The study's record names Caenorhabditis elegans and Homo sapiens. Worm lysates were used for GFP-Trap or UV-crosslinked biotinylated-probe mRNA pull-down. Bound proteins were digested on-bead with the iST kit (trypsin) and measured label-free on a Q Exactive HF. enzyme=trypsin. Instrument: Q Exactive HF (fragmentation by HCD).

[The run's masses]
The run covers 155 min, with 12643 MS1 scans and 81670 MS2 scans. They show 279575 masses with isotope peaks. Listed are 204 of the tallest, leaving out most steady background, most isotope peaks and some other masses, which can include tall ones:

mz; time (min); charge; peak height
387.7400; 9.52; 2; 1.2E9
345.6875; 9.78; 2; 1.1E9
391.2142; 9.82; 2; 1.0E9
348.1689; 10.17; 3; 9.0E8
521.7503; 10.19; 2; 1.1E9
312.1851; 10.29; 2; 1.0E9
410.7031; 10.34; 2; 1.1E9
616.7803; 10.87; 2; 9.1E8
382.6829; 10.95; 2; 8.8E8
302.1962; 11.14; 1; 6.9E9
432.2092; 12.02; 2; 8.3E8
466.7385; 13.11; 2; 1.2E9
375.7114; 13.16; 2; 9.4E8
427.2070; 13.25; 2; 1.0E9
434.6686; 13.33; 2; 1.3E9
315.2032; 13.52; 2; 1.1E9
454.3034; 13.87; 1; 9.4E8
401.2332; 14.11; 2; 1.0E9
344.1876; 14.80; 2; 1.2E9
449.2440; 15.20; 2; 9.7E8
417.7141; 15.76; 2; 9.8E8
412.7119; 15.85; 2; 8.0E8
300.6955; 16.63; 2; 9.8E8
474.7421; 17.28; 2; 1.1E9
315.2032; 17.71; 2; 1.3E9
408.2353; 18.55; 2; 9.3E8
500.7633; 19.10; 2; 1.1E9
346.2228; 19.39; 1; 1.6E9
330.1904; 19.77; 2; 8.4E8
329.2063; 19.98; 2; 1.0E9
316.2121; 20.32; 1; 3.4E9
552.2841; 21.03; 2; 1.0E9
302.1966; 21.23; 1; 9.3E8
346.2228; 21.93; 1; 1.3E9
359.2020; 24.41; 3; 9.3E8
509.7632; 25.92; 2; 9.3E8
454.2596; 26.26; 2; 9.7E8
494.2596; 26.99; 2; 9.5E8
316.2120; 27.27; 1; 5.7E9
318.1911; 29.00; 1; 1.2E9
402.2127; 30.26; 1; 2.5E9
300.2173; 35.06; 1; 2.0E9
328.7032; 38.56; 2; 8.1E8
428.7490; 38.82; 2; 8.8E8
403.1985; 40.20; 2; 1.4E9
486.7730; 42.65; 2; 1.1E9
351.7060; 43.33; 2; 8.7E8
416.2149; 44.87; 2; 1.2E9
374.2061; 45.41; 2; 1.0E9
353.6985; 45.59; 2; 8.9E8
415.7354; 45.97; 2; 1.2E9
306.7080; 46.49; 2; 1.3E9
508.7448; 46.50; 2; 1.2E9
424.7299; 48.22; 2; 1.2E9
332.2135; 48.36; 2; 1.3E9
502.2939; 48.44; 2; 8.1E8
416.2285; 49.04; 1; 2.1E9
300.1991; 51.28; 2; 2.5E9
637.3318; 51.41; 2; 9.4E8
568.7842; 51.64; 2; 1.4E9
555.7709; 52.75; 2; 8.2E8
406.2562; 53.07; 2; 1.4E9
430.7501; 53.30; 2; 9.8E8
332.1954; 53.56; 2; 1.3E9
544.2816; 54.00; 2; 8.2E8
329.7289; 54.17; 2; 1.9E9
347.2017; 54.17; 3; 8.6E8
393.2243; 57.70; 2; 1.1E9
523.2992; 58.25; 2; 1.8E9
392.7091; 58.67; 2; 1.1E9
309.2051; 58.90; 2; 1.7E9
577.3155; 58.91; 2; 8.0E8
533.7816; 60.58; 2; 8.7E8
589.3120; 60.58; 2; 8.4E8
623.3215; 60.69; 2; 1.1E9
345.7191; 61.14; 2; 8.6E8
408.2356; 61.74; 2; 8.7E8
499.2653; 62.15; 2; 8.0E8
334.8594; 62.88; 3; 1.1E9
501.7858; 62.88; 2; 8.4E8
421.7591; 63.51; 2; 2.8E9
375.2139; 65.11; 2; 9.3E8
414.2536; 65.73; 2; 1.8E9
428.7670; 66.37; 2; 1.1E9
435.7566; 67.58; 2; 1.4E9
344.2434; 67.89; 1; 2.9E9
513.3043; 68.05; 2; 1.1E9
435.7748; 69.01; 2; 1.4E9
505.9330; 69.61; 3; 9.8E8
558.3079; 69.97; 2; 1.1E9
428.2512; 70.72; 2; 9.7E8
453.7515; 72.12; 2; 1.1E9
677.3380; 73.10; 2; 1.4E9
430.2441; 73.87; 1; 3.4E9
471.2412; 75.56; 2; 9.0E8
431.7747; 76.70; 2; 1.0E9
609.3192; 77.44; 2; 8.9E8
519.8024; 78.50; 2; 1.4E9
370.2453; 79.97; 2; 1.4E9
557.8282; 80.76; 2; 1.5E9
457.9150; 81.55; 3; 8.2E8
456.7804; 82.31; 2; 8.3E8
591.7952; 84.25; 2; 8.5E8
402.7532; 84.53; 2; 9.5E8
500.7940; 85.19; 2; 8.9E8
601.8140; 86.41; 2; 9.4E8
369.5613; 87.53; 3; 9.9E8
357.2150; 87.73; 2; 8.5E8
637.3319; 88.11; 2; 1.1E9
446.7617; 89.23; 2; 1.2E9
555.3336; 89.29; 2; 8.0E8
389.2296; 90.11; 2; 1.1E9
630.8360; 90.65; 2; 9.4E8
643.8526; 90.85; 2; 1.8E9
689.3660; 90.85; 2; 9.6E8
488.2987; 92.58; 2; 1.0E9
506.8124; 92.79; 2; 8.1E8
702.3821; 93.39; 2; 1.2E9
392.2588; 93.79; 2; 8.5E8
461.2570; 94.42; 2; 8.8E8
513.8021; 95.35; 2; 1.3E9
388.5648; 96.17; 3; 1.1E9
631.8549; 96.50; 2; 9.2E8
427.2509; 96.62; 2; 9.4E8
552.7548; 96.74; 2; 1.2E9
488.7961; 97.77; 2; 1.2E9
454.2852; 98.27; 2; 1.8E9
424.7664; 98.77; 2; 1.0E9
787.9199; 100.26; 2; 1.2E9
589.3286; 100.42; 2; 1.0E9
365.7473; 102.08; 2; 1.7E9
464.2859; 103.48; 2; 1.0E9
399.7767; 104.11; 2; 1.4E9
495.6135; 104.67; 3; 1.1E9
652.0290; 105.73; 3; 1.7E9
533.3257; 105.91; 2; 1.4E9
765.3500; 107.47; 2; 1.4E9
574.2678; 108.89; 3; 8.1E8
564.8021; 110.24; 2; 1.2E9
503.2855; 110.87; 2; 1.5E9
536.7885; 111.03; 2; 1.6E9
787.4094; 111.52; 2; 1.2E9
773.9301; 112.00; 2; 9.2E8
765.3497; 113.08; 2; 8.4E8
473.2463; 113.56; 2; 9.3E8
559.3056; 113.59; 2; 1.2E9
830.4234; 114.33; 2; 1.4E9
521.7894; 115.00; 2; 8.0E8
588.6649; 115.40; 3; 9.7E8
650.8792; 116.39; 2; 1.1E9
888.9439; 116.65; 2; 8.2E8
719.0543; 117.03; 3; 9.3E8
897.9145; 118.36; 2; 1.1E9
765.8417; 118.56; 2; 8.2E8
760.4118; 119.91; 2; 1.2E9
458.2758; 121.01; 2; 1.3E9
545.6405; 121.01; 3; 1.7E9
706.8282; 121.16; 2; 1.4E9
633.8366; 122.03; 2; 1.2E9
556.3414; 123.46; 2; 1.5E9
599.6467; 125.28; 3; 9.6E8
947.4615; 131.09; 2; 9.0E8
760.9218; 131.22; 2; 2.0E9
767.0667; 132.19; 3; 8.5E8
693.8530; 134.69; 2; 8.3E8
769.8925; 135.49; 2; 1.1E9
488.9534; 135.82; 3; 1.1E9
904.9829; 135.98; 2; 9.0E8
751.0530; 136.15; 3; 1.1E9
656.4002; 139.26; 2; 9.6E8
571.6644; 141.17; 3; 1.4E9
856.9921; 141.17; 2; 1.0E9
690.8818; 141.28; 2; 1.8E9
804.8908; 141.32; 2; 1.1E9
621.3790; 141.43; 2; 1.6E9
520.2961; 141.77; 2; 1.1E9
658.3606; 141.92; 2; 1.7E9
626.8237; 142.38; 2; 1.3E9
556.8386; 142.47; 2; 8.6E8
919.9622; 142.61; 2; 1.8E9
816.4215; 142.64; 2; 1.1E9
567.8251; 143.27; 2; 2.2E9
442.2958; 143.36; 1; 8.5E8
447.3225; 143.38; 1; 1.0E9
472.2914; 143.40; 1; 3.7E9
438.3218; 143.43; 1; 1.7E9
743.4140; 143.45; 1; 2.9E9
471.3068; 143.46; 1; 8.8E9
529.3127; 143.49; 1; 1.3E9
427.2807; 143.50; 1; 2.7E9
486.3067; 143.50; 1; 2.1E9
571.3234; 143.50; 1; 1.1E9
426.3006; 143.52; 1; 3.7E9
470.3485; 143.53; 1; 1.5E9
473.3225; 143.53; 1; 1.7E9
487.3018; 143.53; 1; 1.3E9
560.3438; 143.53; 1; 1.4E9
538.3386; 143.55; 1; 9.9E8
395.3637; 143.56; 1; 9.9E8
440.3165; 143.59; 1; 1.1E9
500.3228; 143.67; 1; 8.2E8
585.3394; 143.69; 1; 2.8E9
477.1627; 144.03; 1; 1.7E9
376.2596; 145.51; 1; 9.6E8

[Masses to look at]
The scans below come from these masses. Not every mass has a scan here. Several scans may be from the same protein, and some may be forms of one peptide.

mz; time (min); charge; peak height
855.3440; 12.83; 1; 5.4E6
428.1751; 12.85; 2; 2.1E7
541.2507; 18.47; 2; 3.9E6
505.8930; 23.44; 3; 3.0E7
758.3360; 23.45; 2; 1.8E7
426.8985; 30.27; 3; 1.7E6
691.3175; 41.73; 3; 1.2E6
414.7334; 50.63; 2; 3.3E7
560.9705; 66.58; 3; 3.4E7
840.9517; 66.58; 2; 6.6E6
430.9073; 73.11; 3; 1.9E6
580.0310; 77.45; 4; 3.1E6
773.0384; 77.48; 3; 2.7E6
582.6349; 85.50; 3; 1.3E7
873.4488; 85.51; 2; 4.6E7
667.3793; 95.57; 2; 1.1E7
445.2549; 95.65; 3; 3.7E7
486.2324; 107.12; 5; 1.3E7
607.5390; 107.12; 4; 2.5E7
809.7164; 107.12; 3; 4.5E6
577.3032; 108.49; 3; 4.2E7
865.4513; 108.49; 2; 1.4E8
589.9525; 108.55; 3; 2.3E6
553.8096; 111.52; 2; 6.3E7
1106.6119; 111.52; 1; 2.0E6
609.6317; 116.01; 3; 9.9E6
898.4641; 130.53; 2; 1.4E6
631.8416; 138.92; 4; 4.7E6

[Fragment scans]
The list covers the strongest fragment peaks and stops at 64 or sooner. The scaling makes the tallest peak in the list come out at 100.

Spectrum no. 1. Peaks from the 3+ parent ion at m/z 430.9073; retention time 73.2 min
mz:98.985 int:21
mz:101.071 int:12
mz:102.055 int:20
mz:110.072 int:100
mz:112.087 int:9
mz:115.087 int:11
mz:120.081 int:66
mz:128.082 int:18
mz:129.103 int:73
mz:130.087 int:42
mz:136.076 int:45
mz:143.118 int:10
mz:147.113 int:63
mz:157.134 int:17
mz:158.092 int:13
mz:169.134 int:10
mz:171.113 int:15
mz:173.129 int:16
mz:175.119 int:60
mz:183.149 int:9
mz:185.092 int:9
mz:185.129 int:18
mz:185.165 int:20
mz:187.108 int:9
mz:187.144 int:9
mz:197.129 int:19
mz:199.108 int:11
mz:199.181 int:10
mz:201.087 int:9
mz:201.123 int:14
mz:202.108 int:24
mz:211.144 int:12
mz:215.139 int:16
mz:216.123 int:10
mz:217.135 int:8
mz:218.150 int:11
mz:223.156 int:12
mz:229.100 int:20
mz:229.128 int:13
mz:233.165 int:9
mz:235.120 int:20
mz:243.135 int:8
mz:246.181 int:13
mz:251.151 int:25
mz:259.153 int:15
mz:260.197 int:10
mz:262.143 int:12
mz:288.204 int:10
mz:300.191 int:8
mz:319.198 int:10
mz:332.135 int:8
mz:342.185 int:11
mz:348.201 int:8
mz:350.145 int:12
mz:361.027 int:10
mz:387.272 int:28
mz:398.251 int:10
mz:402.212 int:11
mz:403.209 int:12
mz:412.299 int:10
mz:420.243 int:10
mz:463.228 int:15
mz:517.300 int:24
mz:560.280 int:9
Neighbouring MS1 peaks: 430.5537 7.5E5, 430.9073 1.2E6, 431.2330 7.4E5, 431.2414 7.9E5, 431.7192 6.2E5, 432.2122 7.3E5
Top hit: DPHIPLTPTTAK
Posterior probability: 99%
Protein: Uncharacterized protein C13G5.2 (C13G5.2, P34327)
What each peak is: y1 (147.11) | y2 (218.15) | y3 (319.20) | y4 (420.24) | y5 (517.30) | y5²⁺ (259.15) | b3 (350.15) | b4 (463.23) | b5 (560.28) | y1-H2O (129.10) | y1-NH3 (130.09) | y2-NH3 (201.12) | b3-H2O (332.14) | a2 (185.09) | int PHI (348.20) | immonium H (110.07)

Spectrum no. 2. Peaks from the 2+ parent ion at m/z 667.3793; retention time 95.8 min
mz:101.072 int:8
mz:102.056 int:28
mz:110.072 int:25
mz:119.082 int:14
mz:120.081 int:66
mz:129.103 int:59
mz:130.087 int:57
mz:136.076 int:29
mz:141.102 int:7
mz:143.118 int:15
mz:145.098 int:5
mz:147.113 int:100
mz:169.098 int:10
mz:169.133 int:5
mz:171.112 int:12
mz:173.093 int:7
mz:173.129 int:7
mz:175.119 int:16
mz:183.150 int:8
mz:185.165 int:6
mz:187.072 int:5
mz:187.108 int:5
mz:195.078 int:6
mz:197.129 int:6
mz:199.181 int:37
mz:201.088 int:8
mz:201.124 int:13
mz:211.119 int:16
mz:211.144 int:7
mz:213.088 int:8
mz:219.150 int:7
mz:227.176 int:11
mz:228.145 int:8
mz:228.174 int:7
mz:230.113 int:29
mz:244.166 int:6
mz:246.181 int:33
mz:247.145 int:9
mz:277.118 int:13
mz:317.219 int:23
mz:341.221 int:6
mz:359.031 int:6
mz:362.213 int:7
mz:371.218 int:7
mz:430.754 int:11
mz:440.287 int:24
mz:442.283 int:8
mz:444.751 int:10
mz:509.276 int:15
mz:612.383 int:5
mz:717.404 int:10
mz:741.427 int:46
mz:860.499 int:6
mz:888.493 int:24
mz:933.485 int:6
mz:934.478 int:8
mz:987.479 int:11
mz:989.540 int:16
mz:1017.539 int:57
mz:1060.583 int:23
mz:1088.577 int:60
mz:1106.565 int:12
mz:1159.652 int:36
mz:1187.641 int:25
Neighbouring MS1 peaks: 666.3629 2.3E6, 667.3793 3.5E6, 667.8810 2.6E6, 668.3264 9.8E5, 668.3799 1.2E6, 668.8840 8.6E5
Top hit: ARLGLTEFEAVK
Posterior probability: 99%
Protein: Probable arginine kinase F46H5.3 (F46H5.3, Q10454)
What each peak is: y1 (147.11) | y2 (246.18) | y3 (317.22) | b2 (228.15) | b6 (612.38) | b7 (741.43) | b7²⁺ (371.22) | b8 (888.49) | b8²⁺ (444.75) | b9 (1017.54) | b9²⁺ (509.28) | b10 (1088.58) | b11 (1187.64) | y1-H2O (129.10) | y1-NH3 (130.09) | b2-NH3 (211.12) | b7-H2O²⁺ (362.21) | a8 (860.50) | a9 (989.54) | a10 (1060.58) | a11 (1159.65) | int LG-CO (143.12) | int LG (171.11) | int EA-CO (173.09) | int EA (201.09) | int EF (277.12) | immonium E (102.06) | immonium F (120.08)

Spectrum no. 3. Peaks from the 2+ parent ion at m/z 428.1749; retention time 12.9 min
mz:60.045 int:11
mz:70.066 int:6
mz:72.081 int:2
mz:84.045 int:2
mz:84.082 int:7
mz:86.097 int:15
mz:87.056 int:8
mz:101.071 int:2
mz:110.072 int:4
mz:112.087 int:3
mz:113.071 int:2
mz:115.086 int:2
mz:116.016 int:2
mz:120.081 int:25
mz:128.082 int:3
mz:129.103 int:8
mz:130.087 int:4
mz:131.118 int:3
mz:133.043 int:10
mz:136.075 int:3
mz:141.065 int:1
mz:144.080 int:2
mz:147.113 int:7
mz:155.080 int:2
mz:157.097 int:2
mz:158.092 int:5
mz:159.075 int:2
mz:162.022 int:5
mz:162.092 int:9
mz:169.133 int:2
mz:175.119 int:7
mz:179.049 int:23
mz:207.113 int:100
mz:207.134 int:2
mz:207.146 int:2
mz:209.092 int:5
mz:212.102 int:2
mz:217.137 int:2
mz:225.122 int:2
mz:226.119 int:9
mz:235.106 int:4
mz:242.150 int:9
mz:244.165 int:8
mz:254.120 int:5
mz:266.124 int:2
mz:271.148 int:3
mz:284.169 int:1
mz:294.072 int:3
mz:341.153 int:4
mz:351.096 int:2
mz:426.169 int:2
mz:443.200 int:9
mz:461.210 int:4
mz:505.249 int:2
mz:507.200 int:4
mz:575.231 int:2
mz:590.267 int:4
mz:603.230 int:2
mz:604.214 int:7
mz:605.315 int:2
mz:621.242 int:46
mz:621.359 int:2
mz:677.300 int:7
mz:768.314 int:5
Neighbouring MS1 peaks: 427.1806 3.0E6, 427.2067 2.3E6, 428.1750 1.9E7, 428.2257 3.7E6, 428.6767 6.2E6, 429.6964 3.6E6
Top hit: SFNRGDC[+57.0215]
Posterior probability: 99%
What each peak is: y1 (179.05) | y2 (294.07) | y3 (351.10) | y4 (507.20) | y5 (621.24) | y6 (768.31) | b2 (235.11) | b4 (505.25) | b6 (677.30) | y5-H2O (603.23) | y5-NH3 (604.21) | a1 (60.05) | a2 (207.11) | int NRGD (443.20) | immonium N (87.06) | immonium R-NH3 (112.09) | immonium F (120.08) | immonium C(cam) (133.04)

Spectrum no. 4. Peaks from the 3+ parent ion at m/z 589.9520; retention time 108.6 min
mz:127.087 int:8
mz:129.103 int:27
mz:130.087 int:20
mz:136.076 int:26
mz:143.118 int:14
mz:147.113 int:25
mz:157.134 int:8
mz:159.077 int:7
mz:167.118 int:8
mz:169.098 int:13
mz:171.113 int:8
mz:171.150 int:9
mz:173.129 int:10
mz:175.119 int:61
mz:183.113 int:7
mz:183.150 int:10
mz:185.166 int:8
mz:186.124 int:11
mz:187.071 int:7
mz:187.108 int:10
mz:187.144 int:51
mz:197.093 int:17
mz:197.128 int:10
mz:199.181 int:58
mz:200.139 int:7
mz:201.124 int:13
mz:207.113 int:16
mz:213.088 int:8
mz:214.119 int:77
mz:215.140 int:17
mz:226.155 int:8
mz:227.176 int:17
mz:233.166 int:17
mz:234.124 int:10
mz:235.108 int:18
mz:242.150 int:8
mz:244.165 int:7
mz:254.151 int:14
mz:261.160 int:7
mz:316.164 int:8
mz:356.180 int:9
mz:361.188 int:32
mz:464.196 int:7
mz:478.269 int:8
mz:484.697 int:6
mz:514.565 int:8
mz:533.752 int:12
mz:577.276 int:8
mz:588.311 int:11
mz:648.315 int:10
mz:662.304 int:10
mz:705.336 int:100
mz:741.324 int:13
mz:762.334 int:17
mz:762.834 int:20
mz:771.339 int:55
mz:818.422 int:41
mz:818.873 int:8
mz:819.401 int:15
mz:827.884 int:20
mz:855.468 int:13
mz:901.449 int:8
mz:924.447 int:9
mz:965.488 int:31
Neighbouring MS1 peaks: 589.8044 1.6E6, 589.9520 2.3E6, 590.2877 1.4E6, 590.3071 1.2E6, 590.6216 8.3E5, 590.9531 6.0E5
Top hit: no confident match

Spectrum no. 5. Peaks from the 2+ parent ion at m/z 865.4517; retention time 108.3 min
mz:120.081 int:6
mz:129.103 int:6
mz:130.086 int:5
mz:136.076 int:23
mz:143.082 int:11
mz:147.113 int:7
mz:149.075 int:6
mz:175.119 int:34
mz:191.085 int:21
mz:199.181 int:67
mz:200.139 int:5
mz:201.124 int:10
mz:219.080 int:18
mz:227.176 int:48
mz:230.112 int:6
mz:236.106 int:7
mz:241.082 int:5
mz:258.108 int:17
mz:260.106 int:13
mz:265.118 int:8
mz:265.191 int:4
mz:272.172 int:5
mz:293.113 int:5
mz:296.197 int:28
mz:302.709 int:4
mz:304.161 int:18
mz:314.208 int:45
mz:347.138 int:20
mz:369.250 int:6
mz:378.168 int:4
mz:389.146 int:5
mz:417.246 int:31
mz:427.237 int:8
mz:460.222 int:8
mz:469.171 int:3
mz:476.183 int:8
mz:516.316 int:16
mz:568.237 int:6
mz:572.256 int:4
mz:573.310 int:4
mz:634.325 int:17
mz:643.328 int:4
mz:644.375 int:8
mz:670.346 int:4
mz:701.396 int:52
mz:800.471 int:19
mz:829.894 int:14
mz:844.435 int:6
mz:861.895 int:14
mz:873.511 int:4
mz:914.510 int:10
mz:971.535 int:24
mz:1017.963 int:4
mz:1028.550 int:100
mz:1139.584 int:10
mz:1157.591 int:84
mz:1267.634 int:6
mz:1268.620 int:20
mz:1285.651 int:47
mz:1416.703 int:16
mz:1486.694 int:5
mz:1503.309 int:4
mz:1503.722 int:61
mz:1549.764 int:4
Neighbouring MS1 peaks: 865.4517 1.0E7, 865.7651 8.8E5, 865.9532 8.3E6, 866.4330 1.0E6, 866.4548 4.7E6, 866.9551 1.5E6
Top hit: IISMQEGGNVGQVLER
Posterior probability: 99%
Protein: Probable arginine kinase F46H5.3 (F46H5.3, Q10454)
What each peak is: y1 (175.12) | y2 (304.16) | y3 (417.25) | y4 (516.32) | y5 (644.38) | y6 (701.40) | y7 (800.47) | y8 (914.51) | y9 (971.54) | y10 (1028.55) | y11 (1157.59) | y12 (1285.65) | y12²⁺ (643.33) | y13 (1416.70) | y14 (1503.72) | b2 (227.18) | b3 (314.21) | b5 (573.31) | y11-H2O (1139.58) | y12-H2O (1267.63) | y12-NH3 (1268.62) | y12-H2O²⁺ (634.33) | y14-NH3 (1486.69) | b3-H2O (296.20) | b4-H2O (427.24) | a2 (199.18) | int SM-CO (191.09) | int IS (201.12) | int SM (219.08) | int QE-CO (230.11) | int QE (258.11) | int MQ (260.11) | int SMQ (347.14) | int MQE (389.15) | int ISMQ (460.22) | int SMQE (476.18)

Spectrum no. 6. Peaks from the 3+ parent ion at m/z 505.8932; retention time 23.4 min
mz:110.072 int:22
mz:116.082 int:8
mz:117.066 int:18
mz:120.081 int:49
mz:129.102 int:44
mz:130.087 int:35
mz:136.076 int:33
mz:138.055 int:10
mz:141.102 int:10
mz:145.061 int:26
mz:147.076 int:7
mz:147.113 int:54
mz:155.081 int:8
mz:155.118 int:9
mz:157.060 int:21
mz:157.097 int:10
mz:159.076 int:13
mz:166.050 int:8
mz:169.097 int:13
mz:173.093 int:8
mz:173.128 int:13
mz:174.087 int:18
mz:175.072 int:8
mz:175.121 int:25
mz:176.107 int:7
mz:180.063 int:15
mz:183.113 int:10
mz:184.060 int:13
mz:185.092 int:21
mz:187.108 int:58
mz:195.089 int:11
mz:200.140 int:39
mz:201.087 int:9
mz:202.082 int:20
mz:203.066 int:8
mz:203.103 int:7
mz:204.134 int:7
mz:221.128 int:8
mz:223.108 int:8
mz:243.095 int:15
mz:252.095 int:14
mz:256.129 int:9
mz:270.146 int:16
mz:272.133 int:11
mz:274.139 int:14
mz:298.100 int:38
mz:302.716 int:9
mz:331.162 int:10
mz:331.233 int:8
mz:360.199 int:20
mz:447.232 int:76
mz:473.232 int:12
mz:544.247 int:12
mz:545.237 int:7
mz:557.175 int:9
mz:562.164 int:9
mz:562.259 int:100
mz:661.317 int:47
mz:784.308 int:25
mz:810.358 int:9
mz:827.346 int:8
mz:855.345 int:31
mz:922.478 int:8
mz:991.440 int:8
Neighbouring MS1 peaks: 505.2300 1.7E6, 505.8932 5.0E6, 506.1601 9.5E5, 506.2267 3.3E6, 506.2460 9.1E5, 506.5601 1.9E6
Top hit: NIC[+57.0215]HGSDAVDSANR
Posterior probability: 99%
Protein: Nucleoside diphosphate kinase (ndk-1, Q93576)
What each peak is: y1 (175.12) | y3 (360.20) | y4 (447.23) | y5 (562.26) | y6 (661.32) | y6²⁺ (331.16) | y10 (991.44) | b7 (784.31) | b8 (855.35) | y2-NH3 (272.13) | y5-H2O (544.25) | y5-NH3 (545.24) | a2 (200.14) | a8 (827.35) | immonium H (110.07)

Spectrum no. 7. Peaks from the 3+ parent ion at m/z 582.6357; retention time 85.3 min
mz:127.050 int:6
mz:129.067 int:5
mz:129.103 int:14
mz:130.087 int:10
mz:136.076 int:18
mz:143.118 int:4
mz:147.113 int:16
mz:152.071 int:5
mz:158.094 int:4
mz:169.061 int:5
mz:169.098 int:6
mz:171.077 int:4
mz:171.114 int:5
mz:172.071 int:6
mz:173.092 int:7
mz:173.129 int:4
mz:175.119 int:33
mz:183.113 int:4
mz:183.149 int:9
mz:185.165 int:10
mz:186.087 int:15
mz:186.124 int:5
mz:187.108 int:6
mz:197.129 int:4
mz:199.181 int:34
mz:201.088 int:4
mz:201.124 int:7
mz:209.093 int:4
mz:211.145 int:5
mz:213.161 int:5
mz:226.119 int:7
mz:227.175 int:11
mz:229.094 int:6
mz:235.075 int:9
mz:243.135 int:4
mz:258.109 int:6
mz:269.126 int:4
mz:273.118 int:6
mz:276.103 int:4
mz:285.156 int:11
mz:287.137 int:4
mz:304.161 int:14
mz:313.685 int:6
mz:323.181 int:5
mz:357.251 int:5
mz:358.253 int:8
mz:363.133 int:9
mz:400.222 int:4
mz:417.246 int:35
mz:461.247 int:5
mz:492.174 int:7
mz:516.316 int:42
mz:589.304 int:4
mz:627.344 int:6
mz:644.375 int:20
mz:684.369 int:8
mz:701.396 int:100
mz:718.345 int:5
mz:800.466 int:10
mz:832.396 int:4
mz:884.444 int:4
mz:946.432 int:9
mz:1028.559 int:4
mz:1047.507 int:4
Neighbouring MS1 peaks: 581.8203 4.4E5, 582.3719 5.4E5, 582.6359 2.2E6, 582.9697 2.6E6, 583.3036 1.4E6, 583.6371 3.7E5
Against scan 5, the neutral mass is about 16.00 Da heavier. The peaks in common include scan 5's y1, y2, y3, y4, y5, y6, y7 and y10. Shifted by that mass: that scan's b5 to 589.30.
Top hit: IISM[+15.9949]QEGGNVGQVLER
Posterior probability: 99%
Protein: Probable arginine kinase F46H5.3 (F46H5.3, Q10454)
What each peak is: y1 (175.12) | y2 (304.16) | y3 (417.25) | y4 (516.32) | y5 (644.38) | y6 (701.40) | y7 (800.47) | y10 (1028.56) | b2 (227.18) | b4 (461.25) | b5 (589.30) | b6 (718.35) | b8 (832.40) | b9 (946.43) | y1-NH3 (158.09) | y2-NH3 (287.14) | y3-NH3 (400.22) | y5-NH3 (627.34) | y5-H2O²⁺ (313.69) | y6-NH3 (684.37) | a2 (199.18) | int GN (172.07) | int IS-CO (173.13) | int IS-H2O (183.11) | int VL-CO (185.17) | int GQ (186.09) | int IS (201.12) | int VL (213.16) | int GGN (229.09) | int SM[+15.9949] (235.08) | int LE (243.14) | int QE (258.11) | int M[+15.9949]Q (276.10) | int VGQ (285.16) | int SM[+15.9949]Q (363.13) | int SM[+15.9949]QE (492.17)

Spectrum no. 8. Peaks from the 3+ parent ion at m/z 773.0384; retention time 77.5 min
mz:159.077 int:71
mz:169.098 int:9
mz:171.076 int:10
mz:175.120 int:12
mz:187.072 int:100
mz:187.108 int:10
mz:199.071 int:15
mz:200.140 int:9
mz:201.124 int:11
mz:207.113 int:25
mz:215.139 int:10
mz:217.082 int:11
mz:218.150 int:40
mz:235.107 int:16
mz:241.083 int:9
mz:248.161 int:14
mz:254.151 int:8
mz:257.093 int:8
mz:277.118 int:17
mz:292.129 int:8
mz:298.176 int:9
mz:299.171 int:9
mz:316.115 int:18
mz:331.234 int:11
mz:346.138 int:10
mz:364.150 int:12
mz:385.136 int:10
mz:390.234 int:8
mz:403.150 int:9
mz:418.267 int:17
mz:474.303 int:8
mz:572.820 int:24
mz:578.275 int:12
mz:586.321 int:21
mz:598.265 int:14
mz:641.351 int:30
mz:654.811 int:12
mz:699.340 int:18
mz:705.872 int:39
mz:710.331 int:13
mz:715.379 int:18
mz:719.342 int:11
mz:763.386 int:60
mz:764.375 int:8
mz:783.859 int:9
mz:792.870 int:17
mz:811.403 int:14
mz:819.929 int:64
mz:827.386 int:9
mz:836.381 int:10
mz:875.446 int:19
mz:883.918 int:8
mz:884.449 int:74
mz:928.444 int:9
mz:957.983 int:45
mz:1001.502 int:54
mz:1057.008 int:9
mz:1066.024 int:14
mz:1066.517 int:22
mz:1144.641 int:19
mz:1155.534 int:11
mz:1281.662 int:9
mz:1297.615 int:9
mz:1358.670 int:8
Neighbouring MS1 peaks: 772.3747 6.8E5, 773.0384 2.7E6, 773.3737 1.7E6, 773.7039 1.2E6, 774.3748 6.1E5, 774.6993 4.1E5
Top hit: GEESFEIDEHPRATTAESLAK
Posterior probability: 99%
Protein: 3-ketoacyl-CoA thiolase, mitochondrial (acaa-2, O45552)
What each peak is: y2 (218.15) | y3 (331.23) | y4 (418.27) | y11 (1144.64) | y11²⁺ (572.82) | y12²⁺ (641.35) | y13²⁺ (705.87) | y14²⁺ (763.39) | y15²⁺ (819.93) | y16²⁺ (884.45) | y17²⁺ (957.98) | y18²⁺ (1001.50) | y19²⁺ (1066.02) | b2 (187.07) | b3 (316.12) | b4 (403.15) | y2-H2O (200.14) | y2-NH3 (201.12) | y16-H2O²⁺ (875.45) | y19-H2O²⁺ (1057.01) | b4-H2O (385.14) | a2 (159.08) | int ES-H2O (199.07) | int SF-CO (207.11) | int ES (217.08) | int SF (235.11) | int FE (277.12) | int ESF-H2O (346.14) | int ESF (364.15) | y19²⁺ M+1 (1066.52)

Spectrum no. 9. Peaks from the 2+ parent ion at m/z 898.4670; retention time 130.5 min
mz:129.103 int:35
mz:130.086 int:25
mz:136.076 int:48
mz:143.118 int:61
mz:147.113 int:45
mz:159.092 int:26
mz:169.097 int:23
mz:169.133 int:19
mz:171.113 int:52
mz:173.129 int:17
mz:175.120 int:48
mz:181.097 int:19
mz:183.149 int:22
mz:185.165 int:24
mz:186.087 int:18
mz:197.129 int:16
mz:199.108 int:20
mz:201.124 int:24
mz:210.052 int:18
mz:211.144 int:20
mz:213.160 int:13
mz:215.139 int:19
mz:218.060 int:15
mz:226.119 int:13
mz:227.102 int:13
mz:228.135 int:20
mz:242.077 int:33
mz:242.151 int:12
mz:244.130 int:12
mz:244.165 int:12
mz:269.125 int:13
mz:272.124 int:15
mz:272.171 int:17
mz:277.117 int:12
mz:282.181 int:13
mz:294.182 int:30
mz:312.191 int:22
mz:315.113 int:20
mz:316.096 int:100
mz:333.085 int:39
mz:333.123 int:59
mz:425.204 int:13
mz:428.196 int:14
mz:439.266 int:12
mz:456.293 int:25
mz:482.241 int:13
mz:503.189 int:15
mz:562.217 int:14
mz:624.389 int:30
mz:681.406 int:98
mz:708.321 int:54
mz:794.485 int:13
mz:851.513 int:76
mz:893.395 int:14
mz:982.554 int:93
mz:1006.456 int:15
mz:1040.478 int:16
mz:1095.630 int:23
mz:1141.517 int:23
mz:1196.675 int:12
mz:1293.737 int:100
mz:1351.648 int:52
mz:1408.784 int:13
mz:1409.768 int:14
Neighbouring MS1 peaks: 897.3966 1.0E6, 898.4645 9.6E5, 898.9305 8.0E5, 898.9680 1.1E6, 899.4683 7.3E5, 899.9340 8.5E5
Top hit: AVGC[+57.0215]DPTIMGIGPAPAIR
Posterior probability: 99%
Protein: 3-ketoacyl-CoA thiolase, mitochondrial (acaa-2, O45552)
What each peak is: y1 (175.12) | y4 (456.29) | y6 (624.39) | y7 (681.41) | y8 (794.49) | y9 (851.51) | y10 (982.55) | y11 (1095.63) | y12 (1196.68) | y13 (1293.74) | y14 (1408.78) | b2 (171.11) | b3 (228.14) | b5 (503.19) | y4-NH3 (439.27) | a2 (143.12) | int GPA (226.12) | int PAI (282.18) | int PTI-H2O (294.18) | int PTI (312.19) | int GC[+57.0215]D (333.09)

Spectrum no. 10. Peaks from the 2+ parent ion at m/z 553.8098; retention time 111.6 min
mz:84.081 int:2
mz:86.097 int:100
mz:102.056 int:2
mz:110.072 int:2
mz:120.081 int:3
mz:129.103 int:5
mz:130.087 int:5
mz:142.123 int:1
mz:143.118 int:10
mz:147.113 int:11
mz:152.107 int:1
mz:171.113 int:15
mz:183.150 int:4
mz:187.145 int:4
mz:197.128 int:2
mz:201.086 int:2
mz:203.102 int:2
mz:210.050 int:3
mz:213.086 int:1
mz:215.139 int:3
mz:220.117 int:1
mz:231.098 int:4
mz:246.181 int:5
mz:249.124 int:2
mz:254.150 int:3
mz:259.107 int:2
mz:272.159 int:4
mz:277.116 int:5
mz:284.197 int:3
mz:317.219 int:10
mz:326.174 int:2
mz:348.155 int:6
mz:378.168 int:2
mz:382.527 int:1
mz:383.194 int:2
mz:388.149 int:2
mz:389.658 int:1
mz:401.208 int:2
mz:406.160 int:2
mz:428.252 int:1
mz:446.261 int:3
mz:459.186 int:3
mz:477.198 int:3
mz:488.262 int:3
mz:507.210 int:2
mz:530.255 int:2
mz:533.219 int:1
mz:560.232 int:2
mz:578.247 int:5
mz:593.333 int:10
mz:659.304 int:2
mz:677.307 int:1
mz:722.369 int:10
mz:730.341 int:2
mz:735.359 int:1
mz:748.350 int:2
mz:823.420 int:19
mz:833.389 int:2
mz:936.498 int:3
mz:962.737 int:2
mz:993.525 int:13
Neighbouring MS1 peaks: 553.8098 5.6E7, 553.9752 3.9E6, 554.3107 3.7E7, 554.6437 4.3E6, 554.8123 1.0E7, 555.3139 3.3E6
Relative to scan 2, the neutral mass is about 227.14 Da lighter. Shared peaks include scan 2's y1, y2 and y3.
Top hit: LGLTEFEAVK
Posterior probability: 99%
Protein: Probable arginine kinase F46H5.3 (F46H5.3, Q10454)
What each peak is: y1 (147.11) | y2 (246.18) | y3 (317.22) | y4 (446.26) | y5 (593.33) | y6 (722.37) | y7 (823.42) | y8 (936.50) | y9 (993.53) | b2 (171.11) | b3 (284.20) | y1-H2O (129.10) | y1-NH3 (130.09) | y4-H2O (428.25) | y9-H2O²⁺ (488.26) | a2 (143.12) | int LT-CO (187.15) | int LT-H2O (197.13) | int EA (201.09) | int TE-CO (203.10) | int TE-H2O (213.09) | int LT (215.14) | int TE (231.10) | int EF-CO (249.12) | int GLT-H2O (254.15) | int EF-H2O (259.11) | int GLT (272.16) | int EF (277.12) | int FEA (348.16) | int TEF (378.17) | int EFE-H2O (388.15) | int EFE (406.16) | int EFEA (477.20) | int TEFE (507.21) | immonium K-NH3 (84.08) | immonium L/I (86.10) | immonium E (102.06) | immonium F (120.08)

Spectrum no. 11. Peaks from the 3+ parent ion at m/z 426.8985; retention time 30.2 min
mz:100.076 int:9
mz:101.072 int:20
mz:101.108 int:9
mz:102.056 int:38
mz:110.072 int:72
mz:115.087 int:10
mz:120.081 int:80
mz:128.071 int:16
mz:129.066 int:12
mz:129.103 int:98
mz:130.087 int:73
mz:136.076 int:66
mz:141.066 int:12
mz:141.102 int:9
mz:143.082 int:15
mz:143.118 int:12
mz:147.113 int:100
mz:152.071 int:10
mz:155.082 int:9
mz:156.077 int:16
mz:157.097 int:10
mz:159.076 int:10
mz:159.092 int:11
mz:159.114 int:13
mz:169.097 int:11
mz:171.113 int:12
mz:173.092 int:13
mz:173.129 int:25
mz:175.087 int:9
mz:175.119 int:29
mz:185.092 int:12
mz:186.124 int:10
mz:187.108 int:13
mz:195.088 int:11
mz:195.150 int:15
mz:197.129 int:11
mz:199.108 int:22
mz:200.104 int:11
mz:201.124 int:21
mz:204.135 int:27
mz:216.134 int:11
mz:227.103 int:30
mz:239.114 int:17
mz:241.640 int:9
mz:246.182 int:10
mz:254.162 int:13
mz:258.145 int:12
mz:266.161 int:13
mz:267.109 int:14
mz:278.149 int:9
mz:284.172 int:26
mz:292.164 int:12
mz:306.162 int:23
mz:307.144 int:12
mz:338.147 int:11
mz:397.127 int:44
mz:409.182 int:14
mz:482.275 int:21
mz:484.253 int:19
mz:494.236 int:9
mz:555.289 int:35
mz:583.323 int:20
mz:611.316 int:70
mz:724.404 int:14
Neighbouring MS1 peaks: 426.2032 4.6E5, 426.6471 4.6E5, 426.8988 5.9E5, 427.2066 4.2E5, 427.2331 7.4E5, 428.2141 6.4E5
Top hit: PRVEELAAEHK
Posterior probability: 99%
Protein: Thioredoxin (trx-4, Q9TXY8)
What each peak is: y1 (147.11) | y2 (284.17) | y4 (484.25) | y5 (555.29) | y5²⁺ (278.15) | b2 (254.16) | b4 (482.28) | b4²⁺ (241.64) | b5 (611.32) | b5²⁺ (306.16) | b6 (724.40) | y1-H2O (129.10) | y1-NH3 (130.09) | y2-H2O (266.16) | a5 (583.32) | int AEH (338.15) | int AAEH (409.18) | immonium K (101.11) | immonium E (102.06) | immonium H (110.07)

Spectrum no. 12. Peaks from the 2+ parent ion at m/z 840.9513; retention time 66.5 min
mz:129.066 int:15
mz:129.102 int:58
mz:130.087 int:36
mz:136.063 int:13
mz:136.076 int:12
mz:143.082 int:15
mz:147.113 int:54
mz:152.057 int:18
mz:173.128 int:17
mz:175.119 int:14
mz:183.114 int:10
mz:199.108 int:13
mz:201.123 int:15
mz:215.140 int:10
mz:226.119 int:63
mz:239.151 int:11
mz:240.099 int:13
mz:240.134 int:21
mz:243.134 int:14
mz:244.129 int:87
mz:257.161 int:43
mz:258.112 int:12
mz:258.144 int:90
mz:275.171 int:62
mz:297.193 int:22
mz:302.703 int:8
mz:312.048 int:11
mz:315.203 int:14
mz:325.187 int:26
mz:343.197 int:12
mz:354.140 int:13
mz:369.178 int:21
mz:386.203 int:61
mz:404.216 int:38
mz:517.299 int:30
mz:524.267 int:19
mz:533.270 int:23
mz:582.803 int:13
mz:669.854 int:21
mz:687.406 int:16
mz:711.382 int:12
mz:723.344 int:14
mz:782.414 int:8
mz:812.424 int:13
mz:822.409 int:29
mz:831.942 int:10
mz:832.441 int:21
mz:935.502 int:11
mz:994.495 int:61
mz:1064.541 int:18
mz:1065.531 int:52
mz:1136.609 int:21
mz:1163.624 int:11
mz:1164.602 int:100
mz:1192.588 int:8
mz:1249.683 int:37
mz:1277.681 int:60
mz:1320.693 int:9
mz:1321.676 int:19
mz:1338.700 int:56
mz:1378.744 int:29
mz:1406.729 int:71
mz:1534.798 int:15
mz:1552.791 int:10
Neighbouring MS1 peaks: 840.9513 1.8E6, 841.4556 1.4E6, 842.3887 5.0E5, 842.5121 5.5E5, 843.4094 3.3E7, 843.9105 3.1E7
Top hit: AATVPDRAPDAVIEQK
Posterior probability: 99%
Protein: MaoC-like domain-containing protein (maoc-1, Q19058)
What each peak is: y1 (147.11) | y2 (275.17) | y3 (404.22) | y4 (517.30) | y6 (687.41) | y12 (1338.70) | y12²⁺ (669.85) | b2 (143.08) | b3 (244.13) | b4 (343.20) | b7 (711.38) | b8 (782.41) | b10 (994.50) | b11 (1065.53) | b11²⁺ (533.27) | b12 (1164.60) | b12²⁺ (582.80) | b13 (1277.68) | b14 (1406.73) | b15 (1534.80) | y1-H2O (129.10) | y1-NH3 (130.09) | y2-H2O (257.16) | y2-NH3 (258.14) | y3-H2O (386.20) | y12-H2O (1320.69) | y12-NH3 (1321.68) | b3-H2O (226.12) | b4-H2O (325.19) | b11-H2O²⁺ (524.27) | a4 (315.20) | a12 (1136.61) | a13 (1249.68) | prec-H2O²⁺ (831.94) | prec-NH3²⁺ (832.44) | int TV-CO (173.13) | int TV-H2O (183.11) | int TV (201.12) | int IE-CO (215.14) | int IE (243.13)

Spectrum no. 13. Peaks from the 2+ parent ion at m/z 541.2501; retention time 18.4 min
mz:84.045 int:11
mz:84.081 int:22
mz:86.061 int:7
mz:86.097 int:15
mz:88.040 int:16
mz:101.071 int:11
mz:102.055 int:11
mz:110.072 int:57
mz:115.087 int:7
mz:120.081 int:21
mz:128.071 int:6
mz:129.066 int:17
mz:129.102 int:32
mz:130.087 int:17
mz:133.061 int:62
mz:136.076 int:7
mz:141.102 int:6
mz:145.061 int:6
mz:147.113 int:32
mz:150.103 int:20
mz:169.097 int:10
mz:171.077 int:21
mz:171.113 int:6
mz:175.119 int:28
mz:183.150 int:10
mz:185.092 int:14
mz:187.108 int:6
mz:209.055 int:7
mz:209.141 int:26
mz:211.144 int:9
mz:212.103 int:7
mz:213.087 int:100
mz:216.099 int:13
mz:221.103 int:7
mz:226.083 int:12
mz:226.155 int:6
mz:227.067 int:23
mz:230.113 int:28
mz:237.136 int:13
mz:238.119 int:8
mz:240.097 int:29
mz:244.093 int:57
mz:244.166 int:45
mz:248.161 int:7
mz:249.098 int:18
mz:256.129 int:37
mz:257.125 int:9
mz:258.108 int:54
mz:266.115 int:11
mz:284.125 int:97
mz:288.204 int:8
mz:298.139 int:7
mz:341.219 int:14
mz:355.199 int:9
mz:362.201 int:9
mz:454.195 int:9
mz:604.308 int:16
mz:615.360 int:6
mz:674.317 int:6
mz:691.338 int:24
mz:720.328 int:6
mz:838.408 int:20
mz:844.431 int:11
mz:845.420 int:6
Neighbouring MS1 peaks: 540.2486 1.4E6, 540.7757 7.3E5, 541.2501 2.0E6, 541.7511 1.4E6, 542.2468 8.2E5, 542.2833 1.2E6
Top hit: DQFSGANNTK
Posterior probability: 99%
Protein: Thioredoxin (trx-4, Q9TXY8)
What each peak is: y1 (147.11) | y2 (248.16) | y3 (362.20) | y6 (604.31) | y7 (691.34) | y8 (838.41) | b2 (244.09) | y1-H2O (129.10) | y1-NH3 (130.09) | y7-NH3 (674.32) | b2-H2O (226.08) | b2-NH3 (227.07) | a1 (88.04) | a2 (216.10) | immonium Q-NH3 (84.05) | immonium K-NH3 (84.08) | immonium Q (101.07) | immonium F (120.08)

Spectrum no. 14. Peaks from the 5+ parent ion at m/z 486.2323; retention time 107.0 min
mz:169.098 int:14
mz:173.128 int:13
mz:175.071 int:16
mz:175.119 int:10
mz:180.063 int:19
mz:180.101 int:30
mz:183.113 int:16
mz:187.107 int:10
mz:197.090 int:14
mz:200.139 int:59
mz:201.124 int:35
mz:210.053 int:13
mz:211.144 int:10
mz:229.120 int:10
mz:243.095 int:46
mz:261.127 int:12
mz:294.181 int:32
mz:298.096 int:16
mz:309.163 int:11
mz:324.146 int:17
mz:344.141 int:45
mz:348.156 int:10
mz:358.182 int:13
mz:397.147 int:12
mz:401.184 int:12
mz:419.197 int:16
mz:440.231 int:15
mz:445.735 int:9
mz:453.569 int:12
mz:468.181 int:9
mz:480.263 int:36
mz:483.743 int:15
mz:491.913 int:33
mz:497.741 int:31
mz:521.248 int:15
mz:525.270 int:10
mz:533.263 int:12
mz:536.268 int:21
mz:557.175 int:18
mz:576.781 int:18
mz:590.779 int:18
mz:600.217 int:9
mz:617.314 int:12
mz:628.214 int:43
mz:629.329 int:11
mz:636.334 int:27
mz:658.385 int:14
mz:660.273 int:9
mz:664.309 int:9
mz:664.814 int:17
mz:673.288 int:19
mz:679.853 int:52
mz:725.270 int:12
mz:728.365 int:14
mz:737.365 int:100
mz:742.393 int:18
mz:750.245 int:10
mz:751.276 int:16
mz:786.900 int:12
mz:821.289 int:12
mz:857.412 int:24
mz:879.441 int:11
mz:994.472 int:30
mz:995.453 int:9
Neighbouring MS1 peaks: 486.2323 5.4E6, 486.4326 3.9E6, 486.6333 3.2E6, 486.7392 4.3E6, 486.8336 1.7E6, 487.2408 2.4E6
Top hit: NIC[+57.0215]HGSDAVDSANREIAHWFK
Posterior probability: 90%
Protein: Nucleoside diphosphate kinase (ndk-1, Q93576)
What each peak is: y2 (294.18) | y3 (480.26) | y4 (617.31) | y4²⁺ (309.16) | y10²⁺ (636.33) | y11²⁺ (679.85) | y11³⁺ (453.57) | y12²⁺ (737.37) | y12³⁺ (491.91) | y13²⁺ (786.90) | y12-H2O²⁺ (728.37) | a2 (200.14) | int HGSD (397.15)

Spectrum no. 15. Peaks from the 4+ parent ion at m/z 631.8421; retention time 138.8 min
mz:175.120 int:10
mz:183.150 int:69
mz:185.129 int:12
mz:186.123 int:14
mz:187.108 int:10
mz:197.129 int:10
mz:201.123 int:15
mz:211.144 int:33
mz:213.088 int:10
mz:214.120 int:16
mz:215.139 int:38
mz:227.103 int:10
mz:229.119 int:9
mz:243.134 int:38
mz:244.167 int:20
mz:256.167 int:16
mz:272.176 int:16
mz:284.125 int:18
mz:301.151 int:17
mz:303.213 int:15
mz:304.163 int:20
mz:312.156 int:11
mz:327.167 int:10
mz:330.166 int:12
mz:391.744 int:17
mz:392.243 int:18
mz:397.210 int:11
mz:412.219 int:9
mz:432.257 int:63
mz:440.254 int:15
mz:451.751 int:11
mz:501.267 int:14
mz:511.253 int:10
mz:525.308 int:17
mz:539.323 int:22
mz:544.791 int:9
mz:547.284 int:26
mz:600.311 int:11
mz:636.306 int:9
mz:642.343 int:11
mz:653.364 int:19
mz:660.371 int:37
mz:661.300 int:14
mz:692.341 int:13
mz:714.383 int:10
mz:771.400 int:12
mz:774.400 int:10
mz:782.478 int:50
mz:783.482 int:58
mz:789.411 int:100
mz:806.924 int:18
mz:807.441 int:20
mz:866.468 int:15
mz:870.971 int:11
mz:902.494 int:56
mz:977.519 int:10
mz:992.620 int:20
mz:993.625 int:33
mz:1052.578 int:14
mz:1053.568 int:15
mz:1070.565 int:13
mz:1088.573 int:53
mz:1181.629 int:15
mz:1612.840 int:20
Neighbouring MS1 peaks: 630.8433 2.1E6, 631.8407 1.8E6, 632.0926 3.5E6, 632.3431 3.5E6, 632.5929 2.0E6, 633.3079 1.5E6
Top hit: AALESVNVKPDALQWIEIDERK
Posterior probability: 99%
Protein: Glutaredoxin-1 (glrx-10, Q9N456)
What each peak is: y2 (303.21) | y3 (432.26) | y4 (547.28) | y5 (660.37) | y6 (789.41) | y7 (902.49) | y7²⁺ (451.75) | y8 (1088.57) | y8²⁺ (544.79) | y13 (1612.84) | y13²⁺ (806.92) | y14²⁺ (870.97) | y16²⁺ (977.52) | y18²⁺ (1070.57) | b3 (256.17) | y6-H2O (771.40) | y9-NH3²⁺ (600.31) | int PDA (284.13) | int SVN (301.15) | int LES-H2O (312.16) | int LES (330.17) | int PDAL (397.21) | int KPDA (412.22) | int VKPD (440.25)

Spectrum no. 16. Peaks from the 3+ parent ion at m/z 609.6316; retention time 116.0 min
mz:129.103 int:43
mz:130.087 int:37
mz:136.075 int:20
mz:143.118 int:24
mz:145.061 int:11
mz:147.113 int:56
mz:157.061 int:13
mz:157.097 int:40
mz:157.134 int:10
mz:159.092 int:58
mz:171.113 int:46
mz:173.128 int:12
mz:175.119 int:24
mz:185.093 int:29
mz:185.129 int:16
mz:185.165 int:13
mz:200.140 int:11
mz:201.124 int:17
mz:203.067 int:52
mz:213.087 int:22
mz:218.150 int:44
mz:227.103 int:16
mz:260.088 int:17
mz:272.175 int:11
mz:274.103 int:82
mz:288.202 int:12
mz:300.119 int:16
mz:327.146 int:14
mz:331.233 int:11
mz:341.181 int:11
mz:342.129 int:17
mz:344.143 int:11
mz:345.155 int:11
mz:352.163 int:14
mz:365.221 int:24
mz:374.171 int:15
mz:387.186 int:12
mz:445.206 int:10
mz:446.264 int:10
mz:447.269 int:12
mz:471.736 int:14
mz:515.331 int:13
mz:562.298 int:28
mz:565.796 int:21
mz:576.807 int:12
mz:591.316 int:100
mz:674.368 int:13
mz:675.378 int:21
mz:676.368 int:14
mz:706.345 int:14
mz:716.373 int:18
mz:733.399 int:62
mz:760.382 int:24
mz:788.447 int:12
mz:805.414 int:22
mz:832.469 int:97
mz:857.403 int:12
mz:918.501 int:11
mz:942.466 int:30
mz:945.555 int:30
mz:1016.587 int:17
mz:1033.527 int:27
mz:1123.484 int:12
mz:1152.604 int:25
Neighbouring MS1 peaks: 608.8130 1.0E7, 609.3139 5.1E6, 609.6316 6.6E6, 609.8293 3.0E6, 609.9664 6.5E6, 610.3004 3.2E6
Top hit: LGSGDMNPLHVDPEFAK
Posterior probability: 99%
Protein: MaoC-like domain-containing protein (maoc-1, Q19058)
What each peak is: y1 (147.11) | y2 (218.15) | y3 (365.22) | y5 (591.32) | y6 (706.35) | y7 (805.41) | y8 (942.47) | y8²⁺ (471.74) | y10 (1152.60) | y10²⁺ (576.81) | y16²⁺ (857.40) | b2 (171.11) | y1-H2O (129.10) | y1-NH3 (130.09) | y2-H2O (200.14) | y2-NH3 (201.12) | a2 (143.12) | int SGD (260.09) | int DPE (342.13) | int HVD (352.16) | int PEF (374.17) | int PEFA (445.21) | int PLHV (447.27) | int PLHVD (562.30)

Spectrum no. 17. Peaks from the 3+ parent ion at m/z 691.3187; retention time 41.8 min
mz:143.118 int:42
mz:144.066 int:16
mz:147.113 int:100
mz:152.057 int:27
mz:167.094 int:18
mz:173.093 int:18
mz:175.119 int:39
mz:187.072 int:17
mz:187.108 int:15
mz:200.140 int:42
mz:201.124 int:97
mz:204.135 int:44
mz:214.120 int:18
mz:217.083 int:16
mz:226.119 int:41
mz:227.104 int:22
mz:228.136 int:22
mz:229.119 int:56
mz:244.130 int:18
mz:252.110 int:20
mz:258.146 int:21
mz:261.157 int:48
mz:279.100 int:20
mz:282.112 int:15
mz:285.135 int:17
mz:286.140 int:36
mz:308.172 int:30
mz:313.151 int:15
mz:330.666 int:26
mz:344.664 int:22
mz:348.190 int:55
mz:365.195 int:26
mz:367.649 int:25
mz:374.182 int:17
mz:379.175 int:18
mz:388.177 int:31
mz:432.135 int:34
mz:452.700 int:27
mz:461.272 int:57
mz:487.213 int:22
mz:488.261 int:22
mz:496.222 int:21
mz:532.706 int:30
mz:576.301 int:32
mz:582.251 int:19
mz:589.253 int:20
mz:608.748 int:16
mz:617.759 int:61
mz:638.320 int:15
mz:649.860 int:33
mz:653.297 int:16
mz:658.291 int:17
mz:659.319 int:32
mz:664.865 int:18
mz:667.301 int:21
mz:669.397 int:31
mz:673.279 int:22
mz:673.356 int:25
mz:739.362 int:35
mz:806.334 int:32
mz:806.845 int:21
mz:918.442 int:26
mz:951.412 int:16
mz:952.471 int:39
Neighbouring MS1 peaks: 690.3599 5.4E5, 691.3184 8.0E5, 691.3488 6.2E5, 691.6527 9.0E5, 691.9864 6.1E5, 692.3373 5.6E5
Top hit: GIHGEH[+57.0215]SESEGGVYDISNK
Posterior probability: 50%
Alternative assignments: GIH[+57.0215]GEHSESEGGVYDISNK (20%); GIHGE[+57.0215]HSESEGGVYDISNK (5%); other (25%)
Protein: Probable arginine kinase F46H5.3 (F46H5.3, Q10454), if the peptide is right
What each peak is (first sequence): y1 (147.11) | y2 (261.16) | y3 (348.19) | y4 (461.27) | y5 (576.30) | y6 (739.36) | y9 (952.47) | y17²⁺ (951.41) | b3 (308.17) | b4 (365.20) | b6²⁺ (344.66) | b7²⁺ (388.18) | b8²⁺ (452.70) | b9²⁺ (496.22) | b11²⁺ (589.25) | b12²⁺ (617.76) | b13²⁺ (667.30) | b15²⁺ (806.33) | y2-NH3 (244.13) | b7-H2O²⁺ (379.18) | b9-H2O²⁺ (487.21) | b12-H2O²⁺ (608.75) | b13-H2O²⁺ (658.29) | a2 (143.12) | int GE (187.07) | int IS (201.12) | int GGV (214.12) | int SE (217.08) | int DI (229.12) | int YD (279.10)

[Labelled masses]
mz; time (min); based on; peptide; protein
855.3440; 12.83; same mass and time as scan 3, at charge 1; SFNRGDC[+57.0215]; -
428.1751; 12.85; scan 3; SFNRGDC[+57.0215]; -
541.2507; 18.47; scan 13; DQFSGANNTK; trx-4
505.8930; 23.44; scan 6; NIC[+57.0215]HGSDAVDSANR; ndk-1
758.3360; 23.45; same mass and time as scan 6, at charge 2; NIC[+57.0215]HGSDAVDSANR; ndk-1
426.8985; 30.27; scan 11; PRVEELAAEHK; trx-4
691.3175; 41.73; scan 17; GIHGEH[+57.0215]SESEGGVYDISNK (only a guess); F46H5.3, if the peptide is right
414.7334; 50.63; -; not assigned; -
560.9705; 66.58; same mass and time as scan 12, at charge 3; AATVPDRAPDAVIEQK; maoc-1
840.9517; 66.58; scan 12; AATVPDRAPDAVIEQK; maoc-1
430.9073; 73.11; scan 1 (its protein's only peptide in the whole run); DPHIPLTPTTAK; C13G5.2 (rests on one peptide)
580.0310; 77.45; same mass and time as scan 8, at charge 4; GEESFEIDEHPRATTAESLAK; acaa-2
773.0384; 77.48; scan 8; GEESFEIDEHPRATTAESLAK; acaa-2
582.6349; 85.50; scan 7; IISM[+15.9949]QEGGNVGQVLER; F46H5.3
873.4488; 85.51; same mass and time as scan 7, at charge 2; IISM[+15.9949]QEGGNVGQVLER; F46H5.3
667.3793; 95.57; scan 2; ARLGLTEFEAVK; F46H5.3
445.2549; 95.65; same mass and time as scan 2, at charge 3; ARLGLTEFEAVK; F46H5.3
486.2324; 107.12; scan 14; NIC[+57.0215]HGSDAVDSANREIAHWFK; ndk-1
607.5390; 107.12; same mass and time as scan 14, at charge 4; NIC[+57.0215]HGSDAVDSANREIAHWFK; ndk-1
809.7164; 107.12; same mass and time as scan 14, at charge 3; NIC[+57.0215]HGSDAVDSANREIAHWFK; ndk-1
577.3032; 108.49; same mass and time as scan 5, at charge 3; IISMQEGGNVGQVLER; F46H5.3
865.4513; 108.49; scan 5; IISMQEGGNVGQVLER; F46H5.3
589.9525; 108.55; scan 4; not assigned; -
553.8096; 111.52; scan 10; LGLTEFEAVK; F46H5.3
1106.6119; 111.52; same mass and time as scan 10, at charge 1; LGLTEFEAVK; F46H5.3
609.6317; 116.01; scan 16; LGSGDMNPLHVDPEFAK; maoc-1
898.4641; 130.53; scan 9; AVGC[+57.0215]DPTIMGIGPAPAIR; acaa-2
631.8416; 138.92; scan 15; AALESVNVKPDALQWIEIDERK; glrx-10

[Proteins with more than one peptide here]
- Scans 2, 5, 7 and 10: 3 peptides of Probable arginine kinase F46H5.3 (F46H5.3, Q10454). These scans cover residues 271-286 and 369-380 of its 396 residues. Scan 17 may belong here too.
- Scans 6 and 14: 2 peptides of Nucleoside diphosphate kinase (ndk-1, Q93576). These scans cover residues 115-135 of its 153 residues.
- Scans 8 and 9: 2 peptides of 3-ketoacyl-CoA thiolase, mitochondrial (acaa-2, O45552). These scans cover residues 212-232 and 282-299 of its 394 residues.
- Scans 11 and 13: 2 peptides of Thioredoxin (trx-4, Q9TXY8). These scans cover residues 40-50 and 88-97 of its 107 residues.
- Scans 12 and 16: 2 peptides of MaoC-like domain-containing protein (maoc-1, Q19058). These scans cover residues 156-171 and 182-198 of its 298 residues.